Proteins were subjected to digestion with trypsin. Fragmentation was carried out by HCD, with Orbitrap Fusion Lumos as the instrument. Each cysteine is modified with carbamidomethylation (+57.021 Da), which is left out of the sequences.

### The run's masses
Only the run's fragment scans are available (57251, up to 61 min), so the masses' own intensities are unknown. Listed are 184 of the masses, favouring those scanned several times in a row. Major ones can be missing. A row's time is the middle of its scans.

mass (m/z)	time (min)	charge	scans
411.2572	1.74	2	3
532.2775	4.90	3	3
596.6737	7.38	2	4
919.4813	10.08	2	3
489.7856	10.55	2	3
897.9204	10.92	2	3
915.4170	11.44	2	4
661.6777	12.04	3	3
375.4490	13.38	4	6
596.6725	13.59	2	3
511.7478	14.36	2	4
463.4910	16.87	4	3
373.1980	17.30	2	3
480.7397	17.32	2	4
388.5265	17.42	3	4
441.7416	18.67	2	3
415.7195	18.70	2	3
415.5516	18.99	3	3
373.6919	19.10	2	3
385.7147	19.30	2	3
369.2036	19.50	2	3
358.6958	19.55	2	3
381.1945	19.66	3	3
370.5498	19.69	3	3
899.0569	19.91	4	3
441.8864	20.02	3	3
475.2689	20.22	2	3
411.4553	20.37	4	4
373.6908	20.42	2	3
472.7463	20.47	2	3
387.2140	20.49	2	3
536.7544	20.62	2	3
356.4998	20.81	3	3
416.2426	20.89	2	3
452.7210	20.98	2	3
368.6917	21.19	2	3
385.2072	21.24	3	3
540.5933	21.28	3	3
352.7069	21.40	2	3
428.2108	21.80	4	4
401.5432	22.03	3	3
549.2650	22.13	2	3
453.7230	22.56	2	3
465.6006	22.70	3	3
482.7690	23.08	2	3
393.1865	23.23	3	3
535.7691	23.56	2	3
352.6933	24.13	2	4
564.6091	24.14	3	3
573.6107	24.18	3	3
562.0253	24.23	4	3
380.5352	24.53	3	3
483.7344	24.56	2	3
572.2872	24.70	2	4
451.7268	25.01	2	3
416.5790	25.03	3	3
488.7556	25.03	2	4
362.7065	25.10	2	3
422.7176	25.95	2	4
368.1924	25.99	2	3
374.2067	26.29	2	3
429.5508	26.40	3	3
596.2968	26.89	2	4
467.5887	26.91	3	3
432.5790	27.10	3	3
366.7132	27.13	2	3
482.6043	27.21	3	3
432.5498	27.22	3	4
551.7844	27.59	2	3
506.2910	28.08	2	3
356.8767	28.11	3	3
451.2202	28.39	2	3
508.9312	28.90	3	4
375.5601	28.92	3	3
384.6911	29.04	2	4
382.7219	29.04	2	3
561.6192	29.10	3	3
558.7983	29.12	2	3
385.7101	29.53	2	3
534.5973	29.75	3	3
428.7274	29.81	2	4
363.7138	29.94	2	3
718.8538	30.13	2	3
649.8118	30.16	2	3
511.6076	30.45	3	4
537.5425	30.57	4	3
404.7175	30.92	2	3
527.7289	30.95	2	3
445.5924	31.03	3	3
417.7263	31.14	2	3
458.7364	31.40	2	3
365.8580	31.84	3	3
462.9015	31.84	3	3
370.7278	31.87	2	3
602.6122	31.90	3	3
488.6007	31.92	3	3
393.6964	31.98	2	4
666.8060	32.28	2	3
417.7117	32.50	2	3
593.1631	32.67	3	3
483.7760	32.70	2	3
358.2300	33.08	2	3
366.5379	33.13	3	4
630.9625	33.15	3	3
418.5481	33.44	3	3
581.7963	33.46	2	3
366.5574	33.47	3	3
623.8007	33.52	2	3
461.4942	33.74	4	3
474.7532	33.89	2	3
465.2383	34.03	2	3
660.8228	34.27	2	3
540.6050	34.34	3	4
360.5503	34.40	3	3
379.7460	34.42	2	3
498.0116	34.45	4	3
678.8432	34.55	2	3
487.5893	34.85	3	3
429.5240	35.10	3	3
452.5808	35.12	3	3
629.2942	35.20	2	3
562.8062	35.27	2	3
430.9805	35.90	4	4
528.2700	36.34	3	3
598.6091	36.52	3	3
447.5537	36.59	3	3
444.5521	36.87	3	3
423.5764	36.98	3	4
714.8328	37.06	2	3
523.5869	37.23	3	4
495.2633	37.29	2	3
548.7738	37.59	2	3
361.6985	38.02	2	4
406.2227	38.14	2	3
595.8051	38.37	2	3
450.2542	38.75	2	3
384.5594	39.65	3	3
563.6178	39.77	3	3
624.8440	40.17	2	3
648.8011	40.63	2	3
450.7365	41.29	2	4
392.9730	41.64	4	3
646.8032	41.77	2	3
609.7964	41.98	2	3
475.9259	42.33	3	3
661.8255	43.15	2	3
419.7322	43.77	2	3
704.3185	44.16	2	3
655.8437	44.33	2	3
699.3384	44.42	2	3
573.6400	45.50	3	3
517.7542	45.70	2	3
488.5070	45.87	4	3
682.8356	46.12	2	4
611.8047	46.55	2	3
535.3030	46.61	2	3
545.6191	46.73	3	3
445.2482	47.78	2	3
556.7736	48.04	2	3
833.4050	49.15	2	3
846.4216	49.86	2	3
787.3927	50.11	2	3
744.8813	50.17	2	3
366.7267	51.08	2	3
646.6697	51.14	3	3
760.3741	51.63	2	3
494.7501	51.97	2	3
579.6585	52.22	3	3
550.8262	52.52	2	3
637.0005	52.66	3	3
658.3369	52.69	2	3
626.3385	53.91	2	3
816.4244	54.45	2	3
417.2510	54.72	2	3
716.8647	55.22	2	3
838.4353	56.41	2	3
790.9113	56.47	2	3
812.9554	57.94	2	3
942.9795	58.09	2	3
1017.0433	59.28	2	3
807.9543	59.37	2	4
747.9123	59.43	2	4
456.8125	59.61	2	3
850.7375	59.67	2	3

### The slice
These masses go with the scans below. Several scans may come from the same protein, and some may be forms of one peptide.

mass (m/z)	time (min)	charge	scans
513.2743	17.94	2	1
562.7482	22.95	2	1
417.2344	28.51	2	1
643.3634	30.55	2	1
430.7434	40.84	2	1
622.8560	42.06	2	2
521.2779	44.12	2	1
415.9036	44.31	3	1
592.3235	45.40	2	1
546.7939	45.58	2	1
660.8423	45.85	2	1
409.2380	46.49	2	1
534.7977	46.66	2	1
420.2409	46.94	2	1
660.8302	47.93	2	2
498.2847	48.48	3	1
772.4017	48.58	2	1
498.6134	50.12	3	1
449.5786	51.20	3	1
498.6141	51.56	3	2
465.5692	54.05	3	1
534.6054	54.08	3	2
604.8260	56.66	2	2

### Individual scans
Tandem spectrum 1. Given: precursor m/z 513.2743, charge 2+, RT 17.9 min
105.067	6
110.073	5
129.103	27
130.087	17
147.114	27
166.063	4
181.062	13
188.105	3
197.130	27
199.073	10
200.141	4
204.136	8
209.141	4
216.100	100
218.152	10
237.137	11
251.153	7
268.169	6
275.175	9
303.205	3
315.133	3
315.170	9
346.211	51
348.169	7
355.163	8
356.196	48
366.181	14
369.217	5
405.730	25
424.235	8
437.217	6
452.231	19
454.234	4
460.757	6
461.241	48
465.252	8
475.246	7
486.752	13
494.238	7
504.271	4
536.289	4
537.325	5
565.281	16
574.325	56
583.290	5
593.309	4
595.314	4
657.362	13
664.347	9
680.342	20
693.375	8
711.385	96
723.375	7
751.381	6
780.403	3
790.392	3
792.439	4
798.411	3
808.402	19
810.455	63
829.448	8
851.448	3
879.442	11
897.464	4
Fragment ions: 147.114 y(1); 218.152 y(2); 275.175 y(3); 346.211 y(4); 461.241 y(5); 574.325 y(6); 711.385 y(7); 356.196 y(7)++; 810.455 y(8); 405.730 y(8)++; 216.100 b(2); 315.170 b(3); 452.231 b(4); 680.342 b(6); 751.381 b(7); 808.402 b(8); 879.442 b(9); 129.103 y(1)-H2O; 130.087 y(1)-NH3; 200.141 y(2)-H2O; 693.375 y(7)-H2O; 792.439 y(8)-H2O; 460.757 y(9)-H2O++; 199.073 b(2)-NH3; 790.392 b(8)-H2O; 188.105 a(2); 424.235 a(4); 780.403 a(8); 851.448 a(9); 504.271 prec-H2O++; 209.141 internal VH-CO; 237.137 internal VH; 251.153 internal HL; 315.133 internal DAGA; 366.181 internal HLD; 437.217 internal HLDA; 465.252 internal VHLD; 110.073 imm H
ID: SQVHLDAGAK
Reliability: 0.90

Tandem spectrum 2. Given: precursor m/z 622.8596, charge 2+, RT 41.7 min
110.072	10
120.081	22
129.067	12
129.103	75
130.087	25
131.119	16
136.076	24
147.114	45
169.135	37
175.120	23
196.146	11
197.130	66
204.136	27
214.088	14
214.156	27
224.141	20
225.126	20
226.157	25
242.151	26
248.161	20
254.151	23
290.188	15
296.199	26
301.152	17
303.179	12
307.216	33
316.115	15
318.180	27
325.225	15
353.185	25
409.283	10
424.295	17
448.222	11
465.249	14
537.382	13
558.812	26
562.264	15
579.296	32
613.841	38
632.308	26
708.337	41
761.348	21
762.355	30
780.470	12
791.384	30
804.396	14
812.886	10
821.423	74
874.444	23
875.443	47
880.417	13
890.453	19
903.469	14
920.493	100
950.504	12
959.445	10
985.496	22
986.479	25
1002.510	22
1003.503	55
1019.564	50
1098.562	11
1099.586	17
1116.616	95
Fragment ions: 147.114 y(1); 204.136 y(2); 318.180 y(3); 465.249 y(4); 579.296 y(5); 708.337 y(6); 821.423 y(7); 920.493 y(8); 1019.564 y(9); 1116.616 y(10); 558.812 y(10)++; 226.157 b(2); 325.225 b(3); 424.295 b(4); 537.382 b(5); 780.470 b(7); 129.103 y(1)-H2O; 130.087 y(1)-NH3; 301.152 y(3)-NH3; 448.222 y(4)-NH3; 562.264 y(5)-NH3; 804.396 y(7)-NH3; 903.469 y(8)-NH3; 1099.586 y(10)-NH3; 307.216 b(3)-H2O; 169.135 internal PV-CO; 197.130 internal PV; 296.199 internal PVV; 409.283 internal PVVL; 120.081 imm F
ID: KPVVLENFNGK
Reliability: 0.99

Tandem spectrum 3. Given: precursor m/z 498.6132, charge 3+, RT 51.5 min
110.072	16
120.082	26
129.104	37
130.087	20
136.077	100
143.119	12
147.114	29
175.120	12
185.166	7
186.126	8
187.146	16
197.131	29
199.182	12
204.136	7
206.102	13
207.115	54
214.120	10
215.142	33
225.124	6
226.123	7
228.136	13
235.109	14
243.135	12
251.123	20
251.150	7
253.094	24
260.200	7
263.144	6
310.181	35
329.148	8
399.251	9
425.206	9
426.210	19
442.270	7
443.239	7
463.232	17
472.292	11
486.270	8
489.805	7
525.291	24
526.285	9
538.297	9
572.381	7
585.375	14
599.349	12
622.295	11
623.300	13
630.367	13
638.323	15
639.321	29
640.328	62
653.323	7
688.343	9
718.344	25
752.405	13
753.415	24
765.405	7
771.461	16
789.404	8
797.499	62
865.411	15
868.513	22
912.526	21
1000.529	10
Fragment ions: 147.114 y(1); 260.200 y(2); 572.381 y(5); 797.499 y(8); 399.251 y(8)++; 912.526 y(9); 525.291 y(10)++; 630.367 y(12)++; 235.109 b(2); 426.210 b(8)++; 129.104 y(1)-H2O; 130.087 y(1)-NH3; 442.270 y(4)-NH3; 207.115 a(2); 463.232 internal PLHN[Deamidated]; 110.072 imm H; 136.077 imm Y
ID: YAPLHN[Deamidated]PGALQAIK
Reliability: 0.99

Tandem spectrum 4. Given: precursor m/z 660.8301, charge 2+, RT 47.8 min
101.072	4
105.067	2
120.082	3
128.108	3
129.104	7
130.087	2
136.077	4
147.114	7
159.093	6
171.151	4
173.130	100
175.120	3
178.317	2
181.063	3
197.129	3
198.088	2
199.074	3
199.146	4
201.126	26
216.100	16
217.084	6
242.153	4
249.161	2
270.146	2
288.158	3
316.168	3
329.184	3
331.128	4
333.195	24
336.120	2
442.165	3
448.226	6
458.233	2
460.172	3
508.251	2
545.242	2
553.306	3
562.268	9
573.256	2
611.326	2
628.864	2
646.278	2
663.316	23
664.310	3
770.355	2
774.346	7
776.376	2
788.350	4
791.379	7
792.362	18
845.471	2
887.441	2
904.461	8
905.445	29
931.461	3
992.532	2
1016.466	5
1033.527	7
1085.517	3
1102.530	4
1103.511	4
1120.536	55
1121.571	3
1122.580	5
Fragment ions: 147.114 y(1); 333.195 y(2); 448.226 y(3); 562.268 y(4); 663.316 y(5); 792.362 y(6); 905.445 y(7); 1120.536 y(9); 201.126 b(2); 288.158 b(3); 129.104 y(1)-H2O; 130.087 y(1)-NH3; 316.168 y(2)-NH3; 545.242 y(4)-NH3; 774.346 y(6)-H2O; 887.441 y(7)-H2O; 508.251 y(8)-H2O++; 1102.530 y(9)-H2O; 1103.511 y(9)-NH3; 270.146 b(3)-H2O; 173.130 a(2); 198.088 internal SQ-H2O; 216.100 internal SQ; 242.153 internal QL; 329.184 internal SQL; 331.128 internal TND; 458.233 internal SQLQ[Deamidated]; 460.172 internal Q[Deamidated]TND; 101.072 imm Q; 159.093 imm W
ID: TVSQLQ[Deamidated]TNDWK
Reliability: 0.95

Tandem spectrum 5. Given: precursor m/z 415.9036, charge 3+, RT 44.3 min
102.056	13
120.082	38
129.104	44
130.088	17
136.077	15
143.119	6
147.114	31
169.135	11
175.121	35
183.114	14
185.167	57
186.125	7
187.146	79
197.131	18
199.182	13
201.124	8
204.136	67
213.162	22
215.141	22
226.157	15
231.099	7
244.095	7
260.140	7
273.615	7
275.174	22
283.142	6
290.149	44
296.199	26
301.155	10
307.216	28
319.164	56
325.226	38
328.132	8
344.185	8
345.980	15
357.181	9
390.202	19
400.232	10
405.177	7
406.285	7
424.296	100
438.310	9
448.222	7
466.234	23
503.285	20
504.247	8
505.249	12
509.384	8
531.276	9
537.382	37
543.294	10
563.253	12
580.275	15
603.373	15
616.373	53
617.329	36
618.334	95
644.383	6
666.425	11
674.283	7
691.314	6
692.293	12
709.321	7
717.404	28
Against scan 2, this peptide measures about 0.98 Da heavier. Recurring here: that scan's b(2), b(3), b(4), b(5), y(1) and y(2). Moved by the same mass: scan 2's y(3) to 319.164, y(4) to 466.234, y(5) to 580.275, y(6) to 709.321.
Fragment ions: 147.114 y(1); 204.136 y(2); 319.164 y(3); 466.234 y(4); 580.275 y(5); 709.321 y(6); 226.157 b(2); 325.226 b(3); 424.296 b(4); 537.382 b(5); 666.425 b(6); 129.104 y(1)-H2O; 130.088 y(1)-NH3; 186.125 y(2)-H2O; 301.155 y(3)-H2O; 448.222 y(4)-H2O; 563.253 y(5)-NH3; 691.314 y(6)-H2O; 692.293 y(6)-NH3; 307.216 b(3)-H2O; 406.285 b(4)-H2O; 509.384 a(5); 296.199 internal PVV; 357.181 internal LEN; 504.247 internal LENF; 102.056 imm E; 120.082 imm F
ID: KPVVLENFN[Deamidated]GK
Reliability: 0.99

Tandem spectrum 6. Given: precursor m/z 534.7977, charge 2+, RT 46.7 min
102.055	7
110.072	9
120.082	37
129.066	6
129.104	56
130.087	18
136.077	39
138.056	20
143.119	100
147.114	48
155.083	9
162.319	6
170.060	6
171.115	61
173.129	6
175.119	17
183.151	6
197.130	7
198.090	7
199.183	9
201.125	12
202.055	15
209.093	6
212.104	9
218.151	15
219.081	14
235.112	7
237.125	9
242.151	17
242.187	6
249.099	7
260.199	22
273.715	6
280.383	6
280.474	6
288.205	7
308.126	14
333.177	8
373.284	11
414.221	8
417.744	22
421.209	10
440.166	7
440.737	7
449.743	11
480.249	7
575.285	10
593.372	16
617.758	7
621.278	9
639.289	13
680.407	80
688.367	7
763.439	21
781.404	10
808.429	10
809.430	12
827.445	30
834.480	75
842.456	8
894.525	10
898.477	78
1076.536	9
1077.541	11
Fragment ions: 147.114 y(1); 260.199 y(2); 373.284 y(3); 593.372 y(5); 680.407 y(6); 827.445 y(7); 414.221 y(7)++; 898.477 y(8); 449.743 y(8)++; 171.115 b(2); 242.151 b(3); 129.104 y(1)-H2O; 130.087 y(1)-NH3; 242.187 y(2)-H2O; 763.439 y(7)-CH4SO; 809.430 y(7)-H2O; 834.480 y(8)-CH4SO; 417.744 y(8)-CH4SO++; 440.737 y(8)-H2O++; 143.119 a(2); 219.081 internal AM[Oxidation]; 308.126 internal SGY; 421.209 internal SGYL; 136.077 imm Y
ID: AVAM[Oxidation]SGYLLK
Reliability: 0.99

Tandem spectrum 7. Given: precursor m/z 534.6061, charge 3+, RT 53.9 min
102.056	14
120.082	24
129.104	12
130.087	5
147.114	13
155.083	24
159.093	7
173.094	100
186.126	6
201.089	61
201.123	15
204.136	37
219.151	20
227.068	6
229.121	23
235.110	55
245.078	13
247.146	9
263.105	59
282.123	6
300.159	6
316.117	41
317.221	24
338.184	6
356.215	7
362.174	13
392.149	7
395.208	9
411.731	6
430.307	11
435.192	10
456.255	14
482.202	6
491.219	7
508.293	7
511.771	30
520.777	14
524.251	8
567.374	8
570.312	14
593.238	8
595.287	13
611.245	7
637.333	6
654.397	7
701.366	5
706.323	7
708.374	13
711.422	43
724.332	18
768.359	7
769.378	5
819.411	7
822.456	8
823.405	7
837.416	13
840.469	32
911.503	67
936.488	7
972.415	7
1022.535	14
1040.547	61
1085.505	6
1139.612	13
Fragment ions: 147.114 y(1); 204.136 y(2); 317.221 y(3); 430.307 y(4); 654.397 y(6); 711.422 y(7); 356.215 y(7)++; 840.469 y(8); 911.503 y(9); 456.255 y(9)++; 1040.547 y(10); 520.777 y(10)++; 1139.612 y(11); 570.312 y(11)++; 701.366 y(13)++; 201.089 b(2); 316.117 b(3); 129.104 y(1)-H2O; 130.087 y(1)-NH3; 186.126 y(2)-H2O; 822.456 y(8)-H2O; 411.731 y(8)-H2O++; 1022.535 y(10)-H2O; 511.771 y(10)-H2O++; 173.094 a(2); 201.123 internal VE-CO; 219.151 internal FV-CO; 227.068 internal ED-H2O; 229.121 internal VE; 235.110 internal DF-CO; 245.078 internal ED; 247.146 internal FV; 263.105 internal DF; 282.123 internal GSH; 300.159 internal VEA; 338.184 internal SHI; 362.174 internal DFV; 392.149 internal EDF; 395.208 internal GSHI; 491.219 internal EDFV; 102.056 imm E; 120.082 imm F
ID: AEDFVEAEGSHIIGK
Reliability: 0.99

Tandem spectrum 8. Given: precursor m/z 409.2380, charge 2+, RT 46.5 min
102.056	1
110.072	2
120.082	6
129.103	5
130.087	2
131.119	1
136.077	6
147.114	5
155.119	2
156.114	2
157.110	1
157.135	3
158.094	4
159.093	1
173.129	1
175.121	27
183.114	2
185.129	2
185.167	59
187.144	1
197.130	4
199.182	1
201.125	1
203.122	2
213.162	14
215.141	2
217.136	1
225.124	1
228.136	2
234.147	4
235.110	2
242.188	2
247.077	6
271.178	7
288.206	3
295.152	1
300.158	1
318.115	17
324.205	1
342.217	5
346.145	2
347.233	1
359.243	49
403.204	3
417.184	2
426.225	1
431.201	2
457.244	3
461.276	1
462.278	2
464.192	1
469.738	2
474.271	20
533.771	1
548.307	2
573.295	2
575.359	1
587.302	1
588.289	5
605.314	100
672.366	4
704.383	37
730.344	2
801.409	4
Fragment ions: 175.121 y(1); 288.206 y(2); 359.243 y(3); 474.271 y(4); 605.314 y(5); 704.383 y(6); 213.162 b(2); 157.110 y(1)-H2O; 158.094 y(1)-NH3; 271.178 y(2)-NH3; 342.217 y(3)-NH3; 457.244 y(4)-NH3; 587.302 y(5)-H2O; 588.289 y(5)-NH3; 185.167 a(2); 157.135 internal AI-CO; 185.129 internal AI; 247.077 internal MD; 300.158 internal DAI; 318.115 internal MDA; 346.145 internal VMD; 417.184 internal VMDA; 431.201 internal MDAI
ID: IVMDAIR
Reliability: 0.99

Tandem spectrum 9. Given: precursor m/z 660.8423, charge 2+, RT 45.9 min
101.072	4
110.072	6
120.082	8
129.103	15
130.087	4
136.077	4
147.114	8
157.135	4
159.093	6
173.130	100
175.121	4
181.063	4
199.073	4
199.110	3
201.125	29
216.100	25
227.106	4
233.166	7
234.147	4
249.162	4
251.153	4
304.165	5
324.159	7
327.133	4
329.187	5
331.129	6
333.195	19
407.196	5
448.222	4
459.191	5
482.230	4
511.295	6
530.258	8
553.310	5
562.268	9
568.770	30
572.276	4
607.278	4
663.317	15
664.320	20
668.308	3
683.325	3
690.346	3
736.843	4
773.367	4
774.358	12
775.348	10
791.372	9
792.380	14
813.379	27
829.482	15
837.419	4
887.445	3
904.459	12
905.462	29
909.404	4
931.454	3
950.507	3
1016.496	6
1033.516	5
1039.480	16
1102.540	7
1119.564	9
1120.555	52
Fragment ions: 147.114 y(1); 333.195 y(2); 448.222 y(3); 562.268 y(4); 663.317 y(5); 791.372 y(6); 904.459 y(7); 1119.564 y(9); 201.125 b(2); 129.103 y(1)-H2O; 130.087 y(1)-NH3; 773.367 y(6)-H2O; 774.358 y(6)-NH3; 887.445 y(7)-NH3; 1102.540 y(9)-NH3; 511.295 b(5)-H2O; 173.130 a(2); 329.187 internal SQL; 331.129 internal TND; 459.191 internal QTND; 101.072 imm Q; 159.093 imm W; 664.320 y(5) iso1; 792.380 y(6) iso1; 905.462 y(7) iso1
ID: TVSQLQTNDWK selected as M+1
Reliability: 0.95

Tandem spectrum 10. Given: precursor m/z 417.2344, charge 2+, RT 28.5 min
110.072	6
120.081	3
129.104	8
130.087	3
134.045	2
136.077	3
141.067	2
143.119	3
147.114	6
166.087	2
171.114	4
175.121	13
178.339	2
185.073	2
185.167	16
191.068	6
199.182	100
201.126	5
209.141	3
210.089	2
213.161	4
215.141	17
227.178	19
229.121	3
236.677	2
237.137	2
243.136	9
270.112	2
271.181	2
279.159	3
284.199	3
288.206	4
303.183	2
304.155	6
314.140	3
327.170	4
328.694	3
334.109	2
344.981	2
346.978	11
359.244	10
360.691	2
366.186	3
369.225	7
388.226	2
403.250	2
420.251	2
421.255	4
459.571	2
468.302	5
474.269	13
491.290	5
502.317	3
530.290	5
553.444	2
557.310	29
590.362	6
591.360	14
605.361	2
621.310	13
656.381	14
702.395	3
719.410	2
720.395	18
Relative to scan 8, the neutral mass is about 15.99 Da heavier. Recurring here: scan 8's b(2), y(1), y(2), y(3) and y(4). Shifted by that mass: scan 8's y(5) to 621.310.
Fragment ions: 175.121 y(1); 288.206 y(2); 359.244 y(3); 474.269 y(4); 621.310 y(5); 360.691 y(6)++; 213.161 b(2); 271.181 y(2)-NH3; 557.310 y(5)-CH4SO; 656.381 y(6)-CH4SO; 328.694 y(6)-CH4SO++; 185.167 a(2)
ID: IVM[Oxidation]DAIR
Reliability: 0.99

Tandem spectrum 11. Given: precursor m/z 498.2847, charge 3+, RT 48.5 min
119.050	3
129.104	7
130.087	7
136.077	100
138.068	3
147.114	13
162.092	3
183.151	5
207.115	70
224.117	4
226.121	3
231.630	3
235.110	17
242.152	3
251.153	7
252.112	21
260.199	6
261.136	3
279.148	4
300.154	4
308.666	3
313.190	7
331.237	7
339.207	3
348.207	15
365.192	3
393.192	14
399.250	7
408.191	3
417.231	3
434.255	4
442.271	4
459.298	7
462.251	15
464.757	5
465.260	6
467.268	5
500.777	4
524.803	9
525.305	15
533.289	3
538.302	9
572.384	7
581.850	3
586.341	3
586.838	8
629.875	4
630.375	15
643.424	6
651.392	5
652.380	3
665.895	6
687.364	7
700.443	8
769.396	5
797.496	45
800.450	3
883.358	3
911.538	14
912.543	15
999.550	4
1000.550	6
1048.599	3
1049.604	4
Compared with scan 3, this peptide measures about 0.99 Da lighter. The peaks in common include scan 3's b(2), y(1), y(2), y(5), y(8) and y(8)++. Moved by the same mass, divided by the ion's charge: scan 3's y(9) to 911.538, y(10)++ to 524.803, y(12)++ to 629.875.
Fragment ions: 147.114 y(1); 260.199 y(2); 331.237 y(3); 459.298 y(4); 572.384 y(5); 643.424 y(6); 700.443 y(7); 797.496 y(8); 399.250 y(8)++; 911.538 y(9); 1048.599 y(10); 524.803 y(10)++; 629.875 y(12)++; 235.110 b(2); 129.104 y(1)-H2O; 130.087 y(1)-NH3; 442.271 y(4)-NH3; 207.115 a(2); 224.117 internal HN-CO; 226.121 internal PGA; 242.152 internal LQ; 251.153 internal LH; 252.112 internal HN; 313.190 internal ALQ; 339.207 internal PGAL; 348.207 internal PLH; 462.251 internal PLHN; 467.268 internal PGALQ; 538.302 internal PGALQA; 136.077 imm Y; 912.543 y(9) iso1
ID: YAPLHNPGALQAIK
Reliability: 0.99

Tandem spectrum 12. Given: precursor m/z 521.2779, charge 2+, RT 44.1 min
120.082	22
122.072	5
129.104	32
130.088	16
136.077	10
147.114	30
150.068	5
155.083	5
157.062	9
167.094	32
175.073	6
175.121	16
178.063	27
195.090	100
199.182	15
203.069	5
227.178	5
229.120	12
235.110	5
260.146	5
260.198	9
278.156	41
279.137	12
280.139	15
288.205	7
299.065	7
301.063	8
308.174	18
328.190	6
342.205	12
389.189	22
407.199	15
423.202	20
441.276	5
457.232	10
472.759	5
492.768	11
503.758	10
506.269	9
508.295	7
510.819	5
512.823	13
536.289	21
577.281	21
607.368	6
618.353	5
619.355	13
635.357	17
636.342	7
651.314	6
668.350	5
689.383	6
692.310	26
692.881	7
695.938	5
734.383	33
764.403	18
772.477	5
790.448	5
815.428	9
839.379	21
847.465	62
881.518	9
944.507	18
Fragment ions: 147.114 y(1); 278.156 y(2); 407.199 y(3); 506.269 y(4); 619.355 y(5); 734.383 y(6); 847.465 y(7); 492.768 y(8)++; 195.090 b(2); 308.174 b(3); 423.202 b(4); 536.289 b(5); 635.357 b(6); 764.403 b(7); 129.104 y(1)-H2O; 130.088 y(1)-NH3; 260.146 y(2)-H2O; 389.189 y(3)-H2O; 167.094 a(2); 508.295 a(5); 229.120 internal ID; 328.190 internal DLV; 342.205 internal IDL; 441.276 internal IDLV; 457.232 internal DLVE
ID: GHIDLVEMK
Reliability: 0.99

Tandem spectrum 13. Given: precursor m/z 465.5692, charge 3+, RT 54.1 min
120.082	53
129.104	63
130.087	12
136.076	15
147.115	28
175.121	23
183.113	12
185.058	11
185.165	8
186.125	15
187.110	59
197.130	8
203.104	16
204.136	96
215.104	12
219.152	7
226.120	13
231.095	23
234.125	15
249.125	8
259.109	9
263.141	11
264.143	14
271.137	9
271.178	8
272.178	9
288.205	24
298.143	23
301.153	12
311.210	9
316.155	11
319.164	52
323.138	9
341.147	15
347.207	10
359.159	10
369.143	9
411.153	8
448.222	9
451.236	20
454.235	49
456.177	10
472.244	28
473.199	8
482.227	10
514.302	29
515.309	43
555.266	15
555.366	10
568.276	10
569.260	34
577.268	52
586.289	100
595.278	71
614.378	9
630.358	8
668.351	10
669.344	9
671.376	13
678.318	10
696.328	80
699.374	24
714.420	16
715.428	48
Fragment ions: 147.115 y(1); 204.136 y(2); 319.164 y(3); 595.278 y(5); 298.143 y(5)++; 696.328 y(6); 359.159 b(3); 472.244 b(4); 586.289 b(5); 699.374 b(6); 129.104 y(1)-H2O; 130.087 y(1)-NH3; 186.125 y(2)-H2O; 187.110 y(2)-NH3; 301.153 y(3)-H2O; 448.222 y(4)-H2O; 577.268 y(5)-H2O; 678.318 y(6)-H2O; 341.147 b(3)-H2O; 454.235 b(4)-H2O; 568.276 b(5)-H2O; 569.260 b(5)-NH3; 671.376 a(6); 120.082 imm F
ID: DDKLNITEFDGK
Reliability: 0.99

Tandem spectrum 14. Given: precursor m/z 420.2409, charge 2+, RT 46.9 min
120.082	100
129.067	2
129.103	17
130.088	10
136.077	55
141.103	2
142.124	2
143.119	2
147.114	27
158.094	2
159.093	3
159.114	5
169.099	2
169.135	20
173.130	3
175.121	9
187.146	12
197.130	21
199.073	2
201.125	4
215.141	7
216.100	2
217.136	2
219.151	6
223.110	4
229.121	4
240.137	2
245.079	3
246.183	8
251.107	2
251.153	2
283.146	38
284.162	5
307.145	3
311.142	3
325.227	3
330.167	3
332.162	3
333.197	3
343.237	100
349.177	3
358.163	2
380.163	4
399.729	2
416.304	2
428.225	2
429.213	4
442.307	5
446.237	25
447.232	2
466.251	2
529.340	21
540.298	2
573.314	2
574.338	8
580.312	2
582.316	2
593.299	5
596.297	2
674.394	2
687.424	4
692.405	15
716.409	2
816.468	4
Fragment ions: 147.114 y(1); 246.183 y(2); 343.237 y(3); 442.307 y(4); 529.340 y(5); 692.405 y(6); 311.142 b(2); 129.103 y(1)-H2O; 130.088 y(1)-NH3; 325.227 y(3)-H2O; 674.394 y(6)-H2O; 380.163 b(3)-H2O; 283.146 a(2); 169.135 internal VP-CO; 197.130 internal VP; 223.110 internal YS-CO; 251.107 internal YS; 284.162 internal SVP; 120.082 imm F; 136.077 imm Y
ID: FYSVPVK
Reliability: 0.99
Apparently also in the isolation window: ITLDEIKPSSR (3+, m/z 420.24): 175.121 y(1); 215.141 b(2); 446.237 y(4); 574.338 y(5); 687.424 y(6); 816.468 y(7)

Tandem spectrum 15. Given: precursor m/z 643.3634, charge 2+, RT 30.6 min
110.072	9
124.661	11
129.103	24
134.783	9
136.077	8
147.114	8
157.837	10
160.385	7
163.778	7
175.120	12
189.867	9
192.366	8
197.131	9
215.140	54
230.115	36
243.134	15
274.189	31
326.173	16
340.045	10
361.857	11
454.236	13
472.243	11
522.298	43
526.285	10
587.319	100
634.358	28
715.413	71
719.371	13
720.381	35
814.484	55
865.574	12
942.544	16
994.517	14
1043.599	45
Fragment ions: 175.120 y(1); 274.189 y(2); 587.319 y(5); 715.413 y(6); 814.484 y(7); 942.544 y(8); 1043.599 y(9); 522.298 y(9)++; 243.134 b(2); 472.243 b(4); 326.173 b(3)-H2O; 454.236 b(4)-H2O; 994.517 b(9)-H2O; 215.140 a(2); 634.358 prec-H2O++; 230.115 internal TQ
ID: EITQVKPSEVR
Reliability: 0.99

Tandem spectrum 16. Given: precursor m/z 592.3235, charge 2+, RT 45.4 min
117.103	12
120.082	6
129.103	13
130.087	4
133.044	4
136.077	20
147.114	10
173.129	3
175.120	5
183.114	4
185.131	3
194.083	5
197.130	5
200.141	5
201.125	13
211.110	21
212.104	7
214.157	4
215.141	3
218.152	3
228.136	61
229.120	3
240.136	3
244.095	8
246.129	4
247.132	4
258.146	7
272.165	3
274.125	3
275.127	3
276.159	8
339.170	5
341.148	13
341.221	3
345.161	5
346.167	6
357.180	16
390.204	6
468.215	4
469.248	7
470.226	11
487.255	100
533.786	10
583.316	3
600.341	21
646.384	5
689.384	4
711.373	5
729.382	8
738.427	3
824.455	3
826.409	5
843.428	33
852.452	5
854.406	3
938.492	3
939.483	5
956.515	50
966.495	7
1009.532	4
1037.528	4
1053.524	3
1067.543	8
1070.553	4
Fragment ions: 147.114 y(1); 276.159 y(2); 390.204 y(3); 487.255 y(4); 600.341 y(5); 729.382 y(6); 843.428 y(7); 956.515 y(8); 228.136 b(2); 341.221 b(3); 1037.528 b(9); 129.103 y(1)-H2O; 130.087 y(1)-NH3; 258.146 y(2)-H2O; 469.248 y(4)-H2O; 470.226 y(4)-NH3; 711.373 y(6)-H2O; 826.409 y(7)-NH3; 939.483 y(8)-NH3; 1067.543 y(9)-NH3; 533.786 y(9)-H2O++; 211.110 b(2)-NH3; 200.141 a(2); 583.316 prec-H2O++; 212.104 internal PN; 244.095 internal NE; 339.170 internal INE-H2O; 341.148 internal PNE; 357.180 internal INE
ID: VQINELPNEK
Reliability: 0.99

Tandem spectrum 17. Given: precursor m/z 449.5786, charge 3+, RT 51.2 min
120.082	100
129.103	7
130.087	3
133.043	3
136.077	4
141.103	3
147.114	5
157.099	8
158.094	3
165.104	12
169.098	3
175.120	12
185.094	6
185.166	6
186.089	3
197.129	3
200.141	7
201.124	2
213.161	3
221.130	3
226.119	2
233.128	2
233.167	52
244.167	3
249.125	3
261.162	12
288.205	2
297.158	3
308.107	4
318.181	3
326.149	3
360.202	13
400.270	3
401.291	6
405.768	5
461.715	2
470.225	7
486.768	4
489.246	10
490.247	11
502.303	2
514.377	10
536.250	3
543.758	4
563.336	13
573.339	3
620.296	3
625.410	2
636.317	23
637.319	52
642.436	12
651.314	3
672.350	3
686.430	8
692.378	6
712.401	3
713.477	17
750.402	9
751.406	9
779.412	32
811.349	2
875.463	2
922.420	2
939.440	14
Fragment ions: 175.120 y(1); 288.205 y(2); 502.303 y(4); 573.339 y(5); 158.094 y(1)-NH3; 197.129 b(2)-H2O; 133.043 imm C(cam)
ID: ITCGKVDAVDLR
Reliability: 0.35
Runners-up: IAIASDHAGYSLK selected as M+1 [0.15]
The fragments do not clearly separate these candidates.

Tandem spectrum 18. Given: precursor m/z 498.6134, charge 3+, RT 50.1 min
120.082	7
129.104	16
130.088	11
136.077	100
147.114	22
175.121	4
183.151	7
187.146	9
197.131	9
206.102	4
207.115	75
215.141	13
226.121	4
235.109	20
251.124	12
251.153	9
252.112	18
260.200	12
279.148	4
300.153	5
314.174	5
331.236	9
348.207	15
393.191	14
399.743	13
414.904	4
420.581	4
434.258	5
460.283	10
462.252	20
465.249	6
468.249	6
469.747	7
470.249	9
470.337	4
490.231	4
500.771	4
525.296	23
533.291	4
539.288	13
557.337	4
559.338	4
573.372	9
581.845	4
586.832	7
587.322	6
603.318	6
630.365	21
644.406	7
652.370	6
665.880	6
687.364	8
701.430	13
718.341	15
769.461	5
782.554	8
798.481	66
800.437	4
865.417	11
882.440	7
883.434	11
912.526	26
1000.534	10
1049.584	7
Same precursor as scan 3. A modification may sit on another residue here, which would move the fragments between the two sites. Shared peaks include that scan's b(2), y(1), y(2), y(9), y(10)++ and y(12)++.
Fragment ions: 147.114 y(1); 260.200 y(2); 331.236 y(3); 460.283 y(4); 573.372 y(5); 644.406 y(6); 701.430 y(7); 798.481 y(8); 399.743 y(8)++; 912.526 y(9); 1049.584 y(10); 525.296 y(10)++; 581.845 y(11)++; 630.365 y(12)++; 420.581 y(12)+++; 665.880 y(13)++; 235.109 b(2); 129.104 y(1)-H2O; 130.088 y(1)-NH3; 207.115 a(2); 226.121 internal PGA; 251.153 internal LH; 252.112 internal HN; 314.174 internal ALQ[Deamidated]; 348.207 internal PLH; 462.252 internal PLHN; 468.249 internal PGALQ[Deamidated]; 539.288 internal PGALQ[Deamidated]A; 136.077 imm Y
ID: YAPLHNPGALQ[Deamidated]AIK
Reliability: 0.99

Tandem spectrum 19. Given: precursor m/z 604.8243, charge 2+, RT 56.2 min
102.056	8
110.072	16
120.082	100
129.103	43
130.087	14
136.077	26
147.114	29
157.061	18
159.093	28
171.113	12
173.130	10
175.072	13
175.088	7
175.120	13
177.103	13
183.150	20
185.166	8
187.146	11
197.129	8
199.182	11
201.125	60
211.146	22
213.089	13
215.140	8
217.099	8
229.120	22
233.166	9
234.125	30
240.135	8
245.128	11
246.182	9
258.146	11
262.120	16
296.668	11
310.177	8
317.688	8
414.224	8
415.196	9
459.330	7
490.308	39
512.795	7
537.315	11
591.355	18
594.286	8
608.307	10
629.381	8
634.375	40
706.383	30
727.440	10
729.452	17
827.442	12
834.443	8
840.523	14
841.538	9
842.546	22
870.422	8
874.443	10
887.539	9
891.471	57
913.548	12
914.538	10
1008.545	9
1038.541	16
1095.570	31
Fragment ions: 147.114 y(1); 246.182 y(2); 490.308 y(4); 591.355 y(5); 706.383 y(6); 834.443 y(7); 891.471 y(8); 1038.541 y(9); 171.113 b(2); 129.103 y(1)-H2O; 130.087 y(1)-NH3; 874.443 y(8)-NH3; 262.120 internal GFG; 120.082 imm F
ID: LGFGQDTPFVK
Reliability: 0.99

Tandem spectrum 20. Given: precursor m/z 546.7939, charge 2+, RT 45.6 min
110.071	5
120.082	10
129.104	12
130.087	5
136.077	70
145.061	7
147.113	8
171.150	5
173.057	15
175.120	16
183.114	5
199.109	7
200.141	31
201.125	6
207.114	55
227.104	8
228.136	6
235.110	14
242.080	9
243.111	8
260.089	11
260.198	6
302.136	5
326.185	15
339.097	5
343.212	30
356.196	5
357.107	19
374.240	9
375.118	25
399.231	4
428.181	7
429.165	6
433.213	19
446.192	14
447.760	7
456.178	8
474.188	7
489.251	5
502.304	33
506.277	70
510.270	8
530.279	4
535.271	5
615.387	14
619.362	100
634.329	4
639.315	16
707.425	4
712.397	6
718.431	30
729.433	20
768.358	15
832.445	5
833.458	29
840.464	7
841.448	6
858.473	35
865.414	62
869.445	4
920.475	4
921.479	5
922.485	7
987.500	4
Fragment ions: 147.113 y(1); 260.198 y(2); 374.240 y(3); 502.304 y(5); 615.387 y(6); 729.433 y(7); 858.473 y(8); 235.110 b(2); 129.104 y(1)-H2O; 130.087 y(1)-NH3; 712.397 y(7)-NH3; 840.464 y(8)-H2O; 841.448 y(8)-NH3; 207.114 a(2); 243.111 internal GAN; 356.196 internal NLGA; 136.077 imm Y
ID: AYENLGANLK
Reliability: 0.99
Apparently also in the isolation window: DGSDVIYPAR (2+, m/z 546.77): 173.057 b(2); 175.120 y(1); 260.089 b(3); 343.212 y(3); 375.118 b(4); 474.188 b(5); 506.277 y(4); 619.362 y(5); 718.431 y(6); 833.458 y(7)

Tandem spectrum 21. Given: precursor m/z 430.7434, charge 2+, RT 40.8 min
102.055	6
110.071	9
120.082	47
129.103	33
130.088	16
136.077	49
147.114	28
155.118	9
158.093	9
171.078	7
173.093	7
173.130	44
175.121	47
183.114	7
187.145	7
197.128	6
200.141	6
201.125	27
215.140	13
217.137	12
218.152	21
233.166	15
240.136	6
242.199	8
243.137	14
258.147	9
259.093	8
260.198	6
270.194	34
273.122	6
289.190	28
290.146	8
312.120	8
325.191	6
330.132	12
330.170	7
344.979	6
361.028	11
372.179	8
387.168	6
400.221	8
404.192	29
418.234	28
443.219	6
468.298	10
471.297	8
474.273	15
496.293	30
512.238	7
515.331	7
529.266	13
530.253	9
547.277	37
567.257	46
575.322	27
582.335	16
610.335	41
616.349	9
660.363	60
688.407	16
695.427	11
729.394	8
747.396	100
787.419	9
Fragment ions: 147.114 y(1); 218.152 y(2); 289.190 y(3); 418.234 y(4); 547.277 y(5); 660.363 y(6); 747.396 y(7); 201.125 b(2); 129.103 y(1)-H2O; 130.088 y(1)-NH3; 200.141 y(2)-H2O; 400.221 y(4)-H2O; 529.266 y(5)-H2O; 530.253 y(5)-NH3; 183.114 b(2)-H2O; 173.130 a(2); 312.120 internal Q[Deamidated]EA-H2O; 330.132 internal Q[Deamidated]EA; 330.170 internal SLQ[Deamidated]; 372.179 internal LQ[Deamidated]E; 443.219 internal LQ[Deamidated]EA; 102.055 imm E
ID: LSLQ[Deamidated]EAAK
Reliability: 0.99

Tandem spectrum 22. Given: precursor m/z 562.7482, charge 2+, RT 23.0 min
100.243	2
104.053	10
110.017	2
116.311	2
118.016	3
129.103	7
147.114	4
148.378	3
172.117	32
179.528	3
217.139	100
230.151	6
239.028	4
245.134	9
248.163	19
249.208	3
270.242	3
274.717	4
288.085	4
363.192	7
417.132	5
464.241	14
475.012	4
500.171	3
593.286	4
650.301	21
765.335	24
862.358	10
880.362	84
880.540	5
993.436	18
Fragment ions: 147.114 y(1); 248.163 y(2); 363.192 y(3); 464.241 y(4); 593.286 y(5); 650.301 y(6); 765.335 y(7); 880.362 y(8); 993.436 y(9); 245.134 b(2); 129.103 y(1)-H2O; 230.151 y(2)-H2O; 862.358 y(8)-H2O; 217.139 a(2); 288.085 internal DDG; 417.132 internal DDGE; 104.053 imm M
ID: MIDDGETDTK
Reliability: 0.99

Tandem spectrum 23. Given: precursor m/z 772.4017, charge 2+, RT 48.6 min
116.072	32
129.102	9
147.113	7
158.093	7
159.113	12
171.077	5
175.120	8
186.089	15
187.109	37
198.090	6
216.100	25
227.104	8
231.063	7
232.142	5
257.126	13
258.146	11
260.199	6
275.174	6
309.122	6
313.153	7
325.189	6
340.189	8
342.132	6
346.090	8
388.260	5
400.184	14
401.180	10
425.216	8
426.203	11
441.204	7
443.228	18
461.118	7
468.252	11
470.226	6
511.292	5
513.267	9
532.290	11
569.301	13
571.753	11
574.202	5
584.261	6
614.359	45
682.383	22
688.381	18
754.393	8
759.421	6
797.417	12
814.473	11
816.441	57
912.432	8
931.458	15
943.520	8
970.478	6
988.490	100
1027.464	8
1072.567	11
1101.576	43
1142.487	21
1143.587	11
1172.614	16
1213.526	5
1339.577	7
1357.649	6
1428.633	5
Fragment ions: 175.120 y(1); 232.142 y(2); 532.290 y(5); 688.381 y(7); 759.421 y(8); 816.441 y(9); 988.490 y(11); 1101.576 y(12); 1172.614 y(13); 187.109 b(2); 258.146 b(3); 443.228 b(5); 158.093 y(1)-NH3; 970.478 y(11)-H2O; 425.216 b(5)-H2O; 426.203 b(5)-NH3; 159.113 a(2); 186.089 internal AN; 257.126 internal ANA
ID: SVANAIGDGAGVSNVGR
Reliability: 0.99
Apparently also in the isolation window: NTNAAEESLPEIQK (2+, m/z 772.39): 147.113 y(1); 216.100 b(2); 275.174 y(2); 388.260 y(3); 401.180 b(4); 614.359 y(5); 814.473 y(7); 943.520 y(8); 1072.567 y(9)

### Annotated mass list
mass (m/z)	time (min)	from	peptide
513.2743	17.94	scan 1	SQVHLDAGAK
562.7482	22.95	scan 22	MIDDGETDTK
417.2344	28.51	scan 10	IVM[Oxidation]DAIR
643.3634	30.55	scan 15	EITQVKPSEVR
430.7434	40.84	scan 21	LSLQ[Deamidated]EAAK
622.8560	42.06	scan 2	KPVVLENFNGK
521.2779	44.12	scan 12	GHIDLVEMK
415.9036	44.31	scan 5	KPVVLENFN[Deamidated]GK
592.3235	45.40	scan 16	VQINELPNEK
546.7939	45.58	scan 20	AYENLGANLK
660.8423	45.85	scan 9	TVSQLQTNDWK selected as M+1
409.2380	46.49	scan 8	IVMDAIR
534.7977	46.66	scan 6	AVAM[Oxidation]SGYLLK
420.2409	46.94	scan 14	FYSVPVK
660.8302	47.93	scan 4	TVSQLQ[Deamidated]TNDWK
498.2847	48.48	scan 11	YAPLHNPGALQAIK
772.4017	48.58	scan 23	SVANAIGDGAGVSNVGR
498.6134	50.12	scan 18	YAPLHNPGALQ[Deamidated]AIK
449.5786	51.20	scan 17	ITCGKVDAVDLR (only a guess)
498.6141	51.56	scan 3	YAPLHN[Deamidated]PGALQAIK
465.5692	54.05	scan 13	DDKLNITEFDGK
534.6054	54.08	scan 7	AEDFVEAEGSHIIGK
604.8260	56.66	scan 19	LGFGQDTPFVK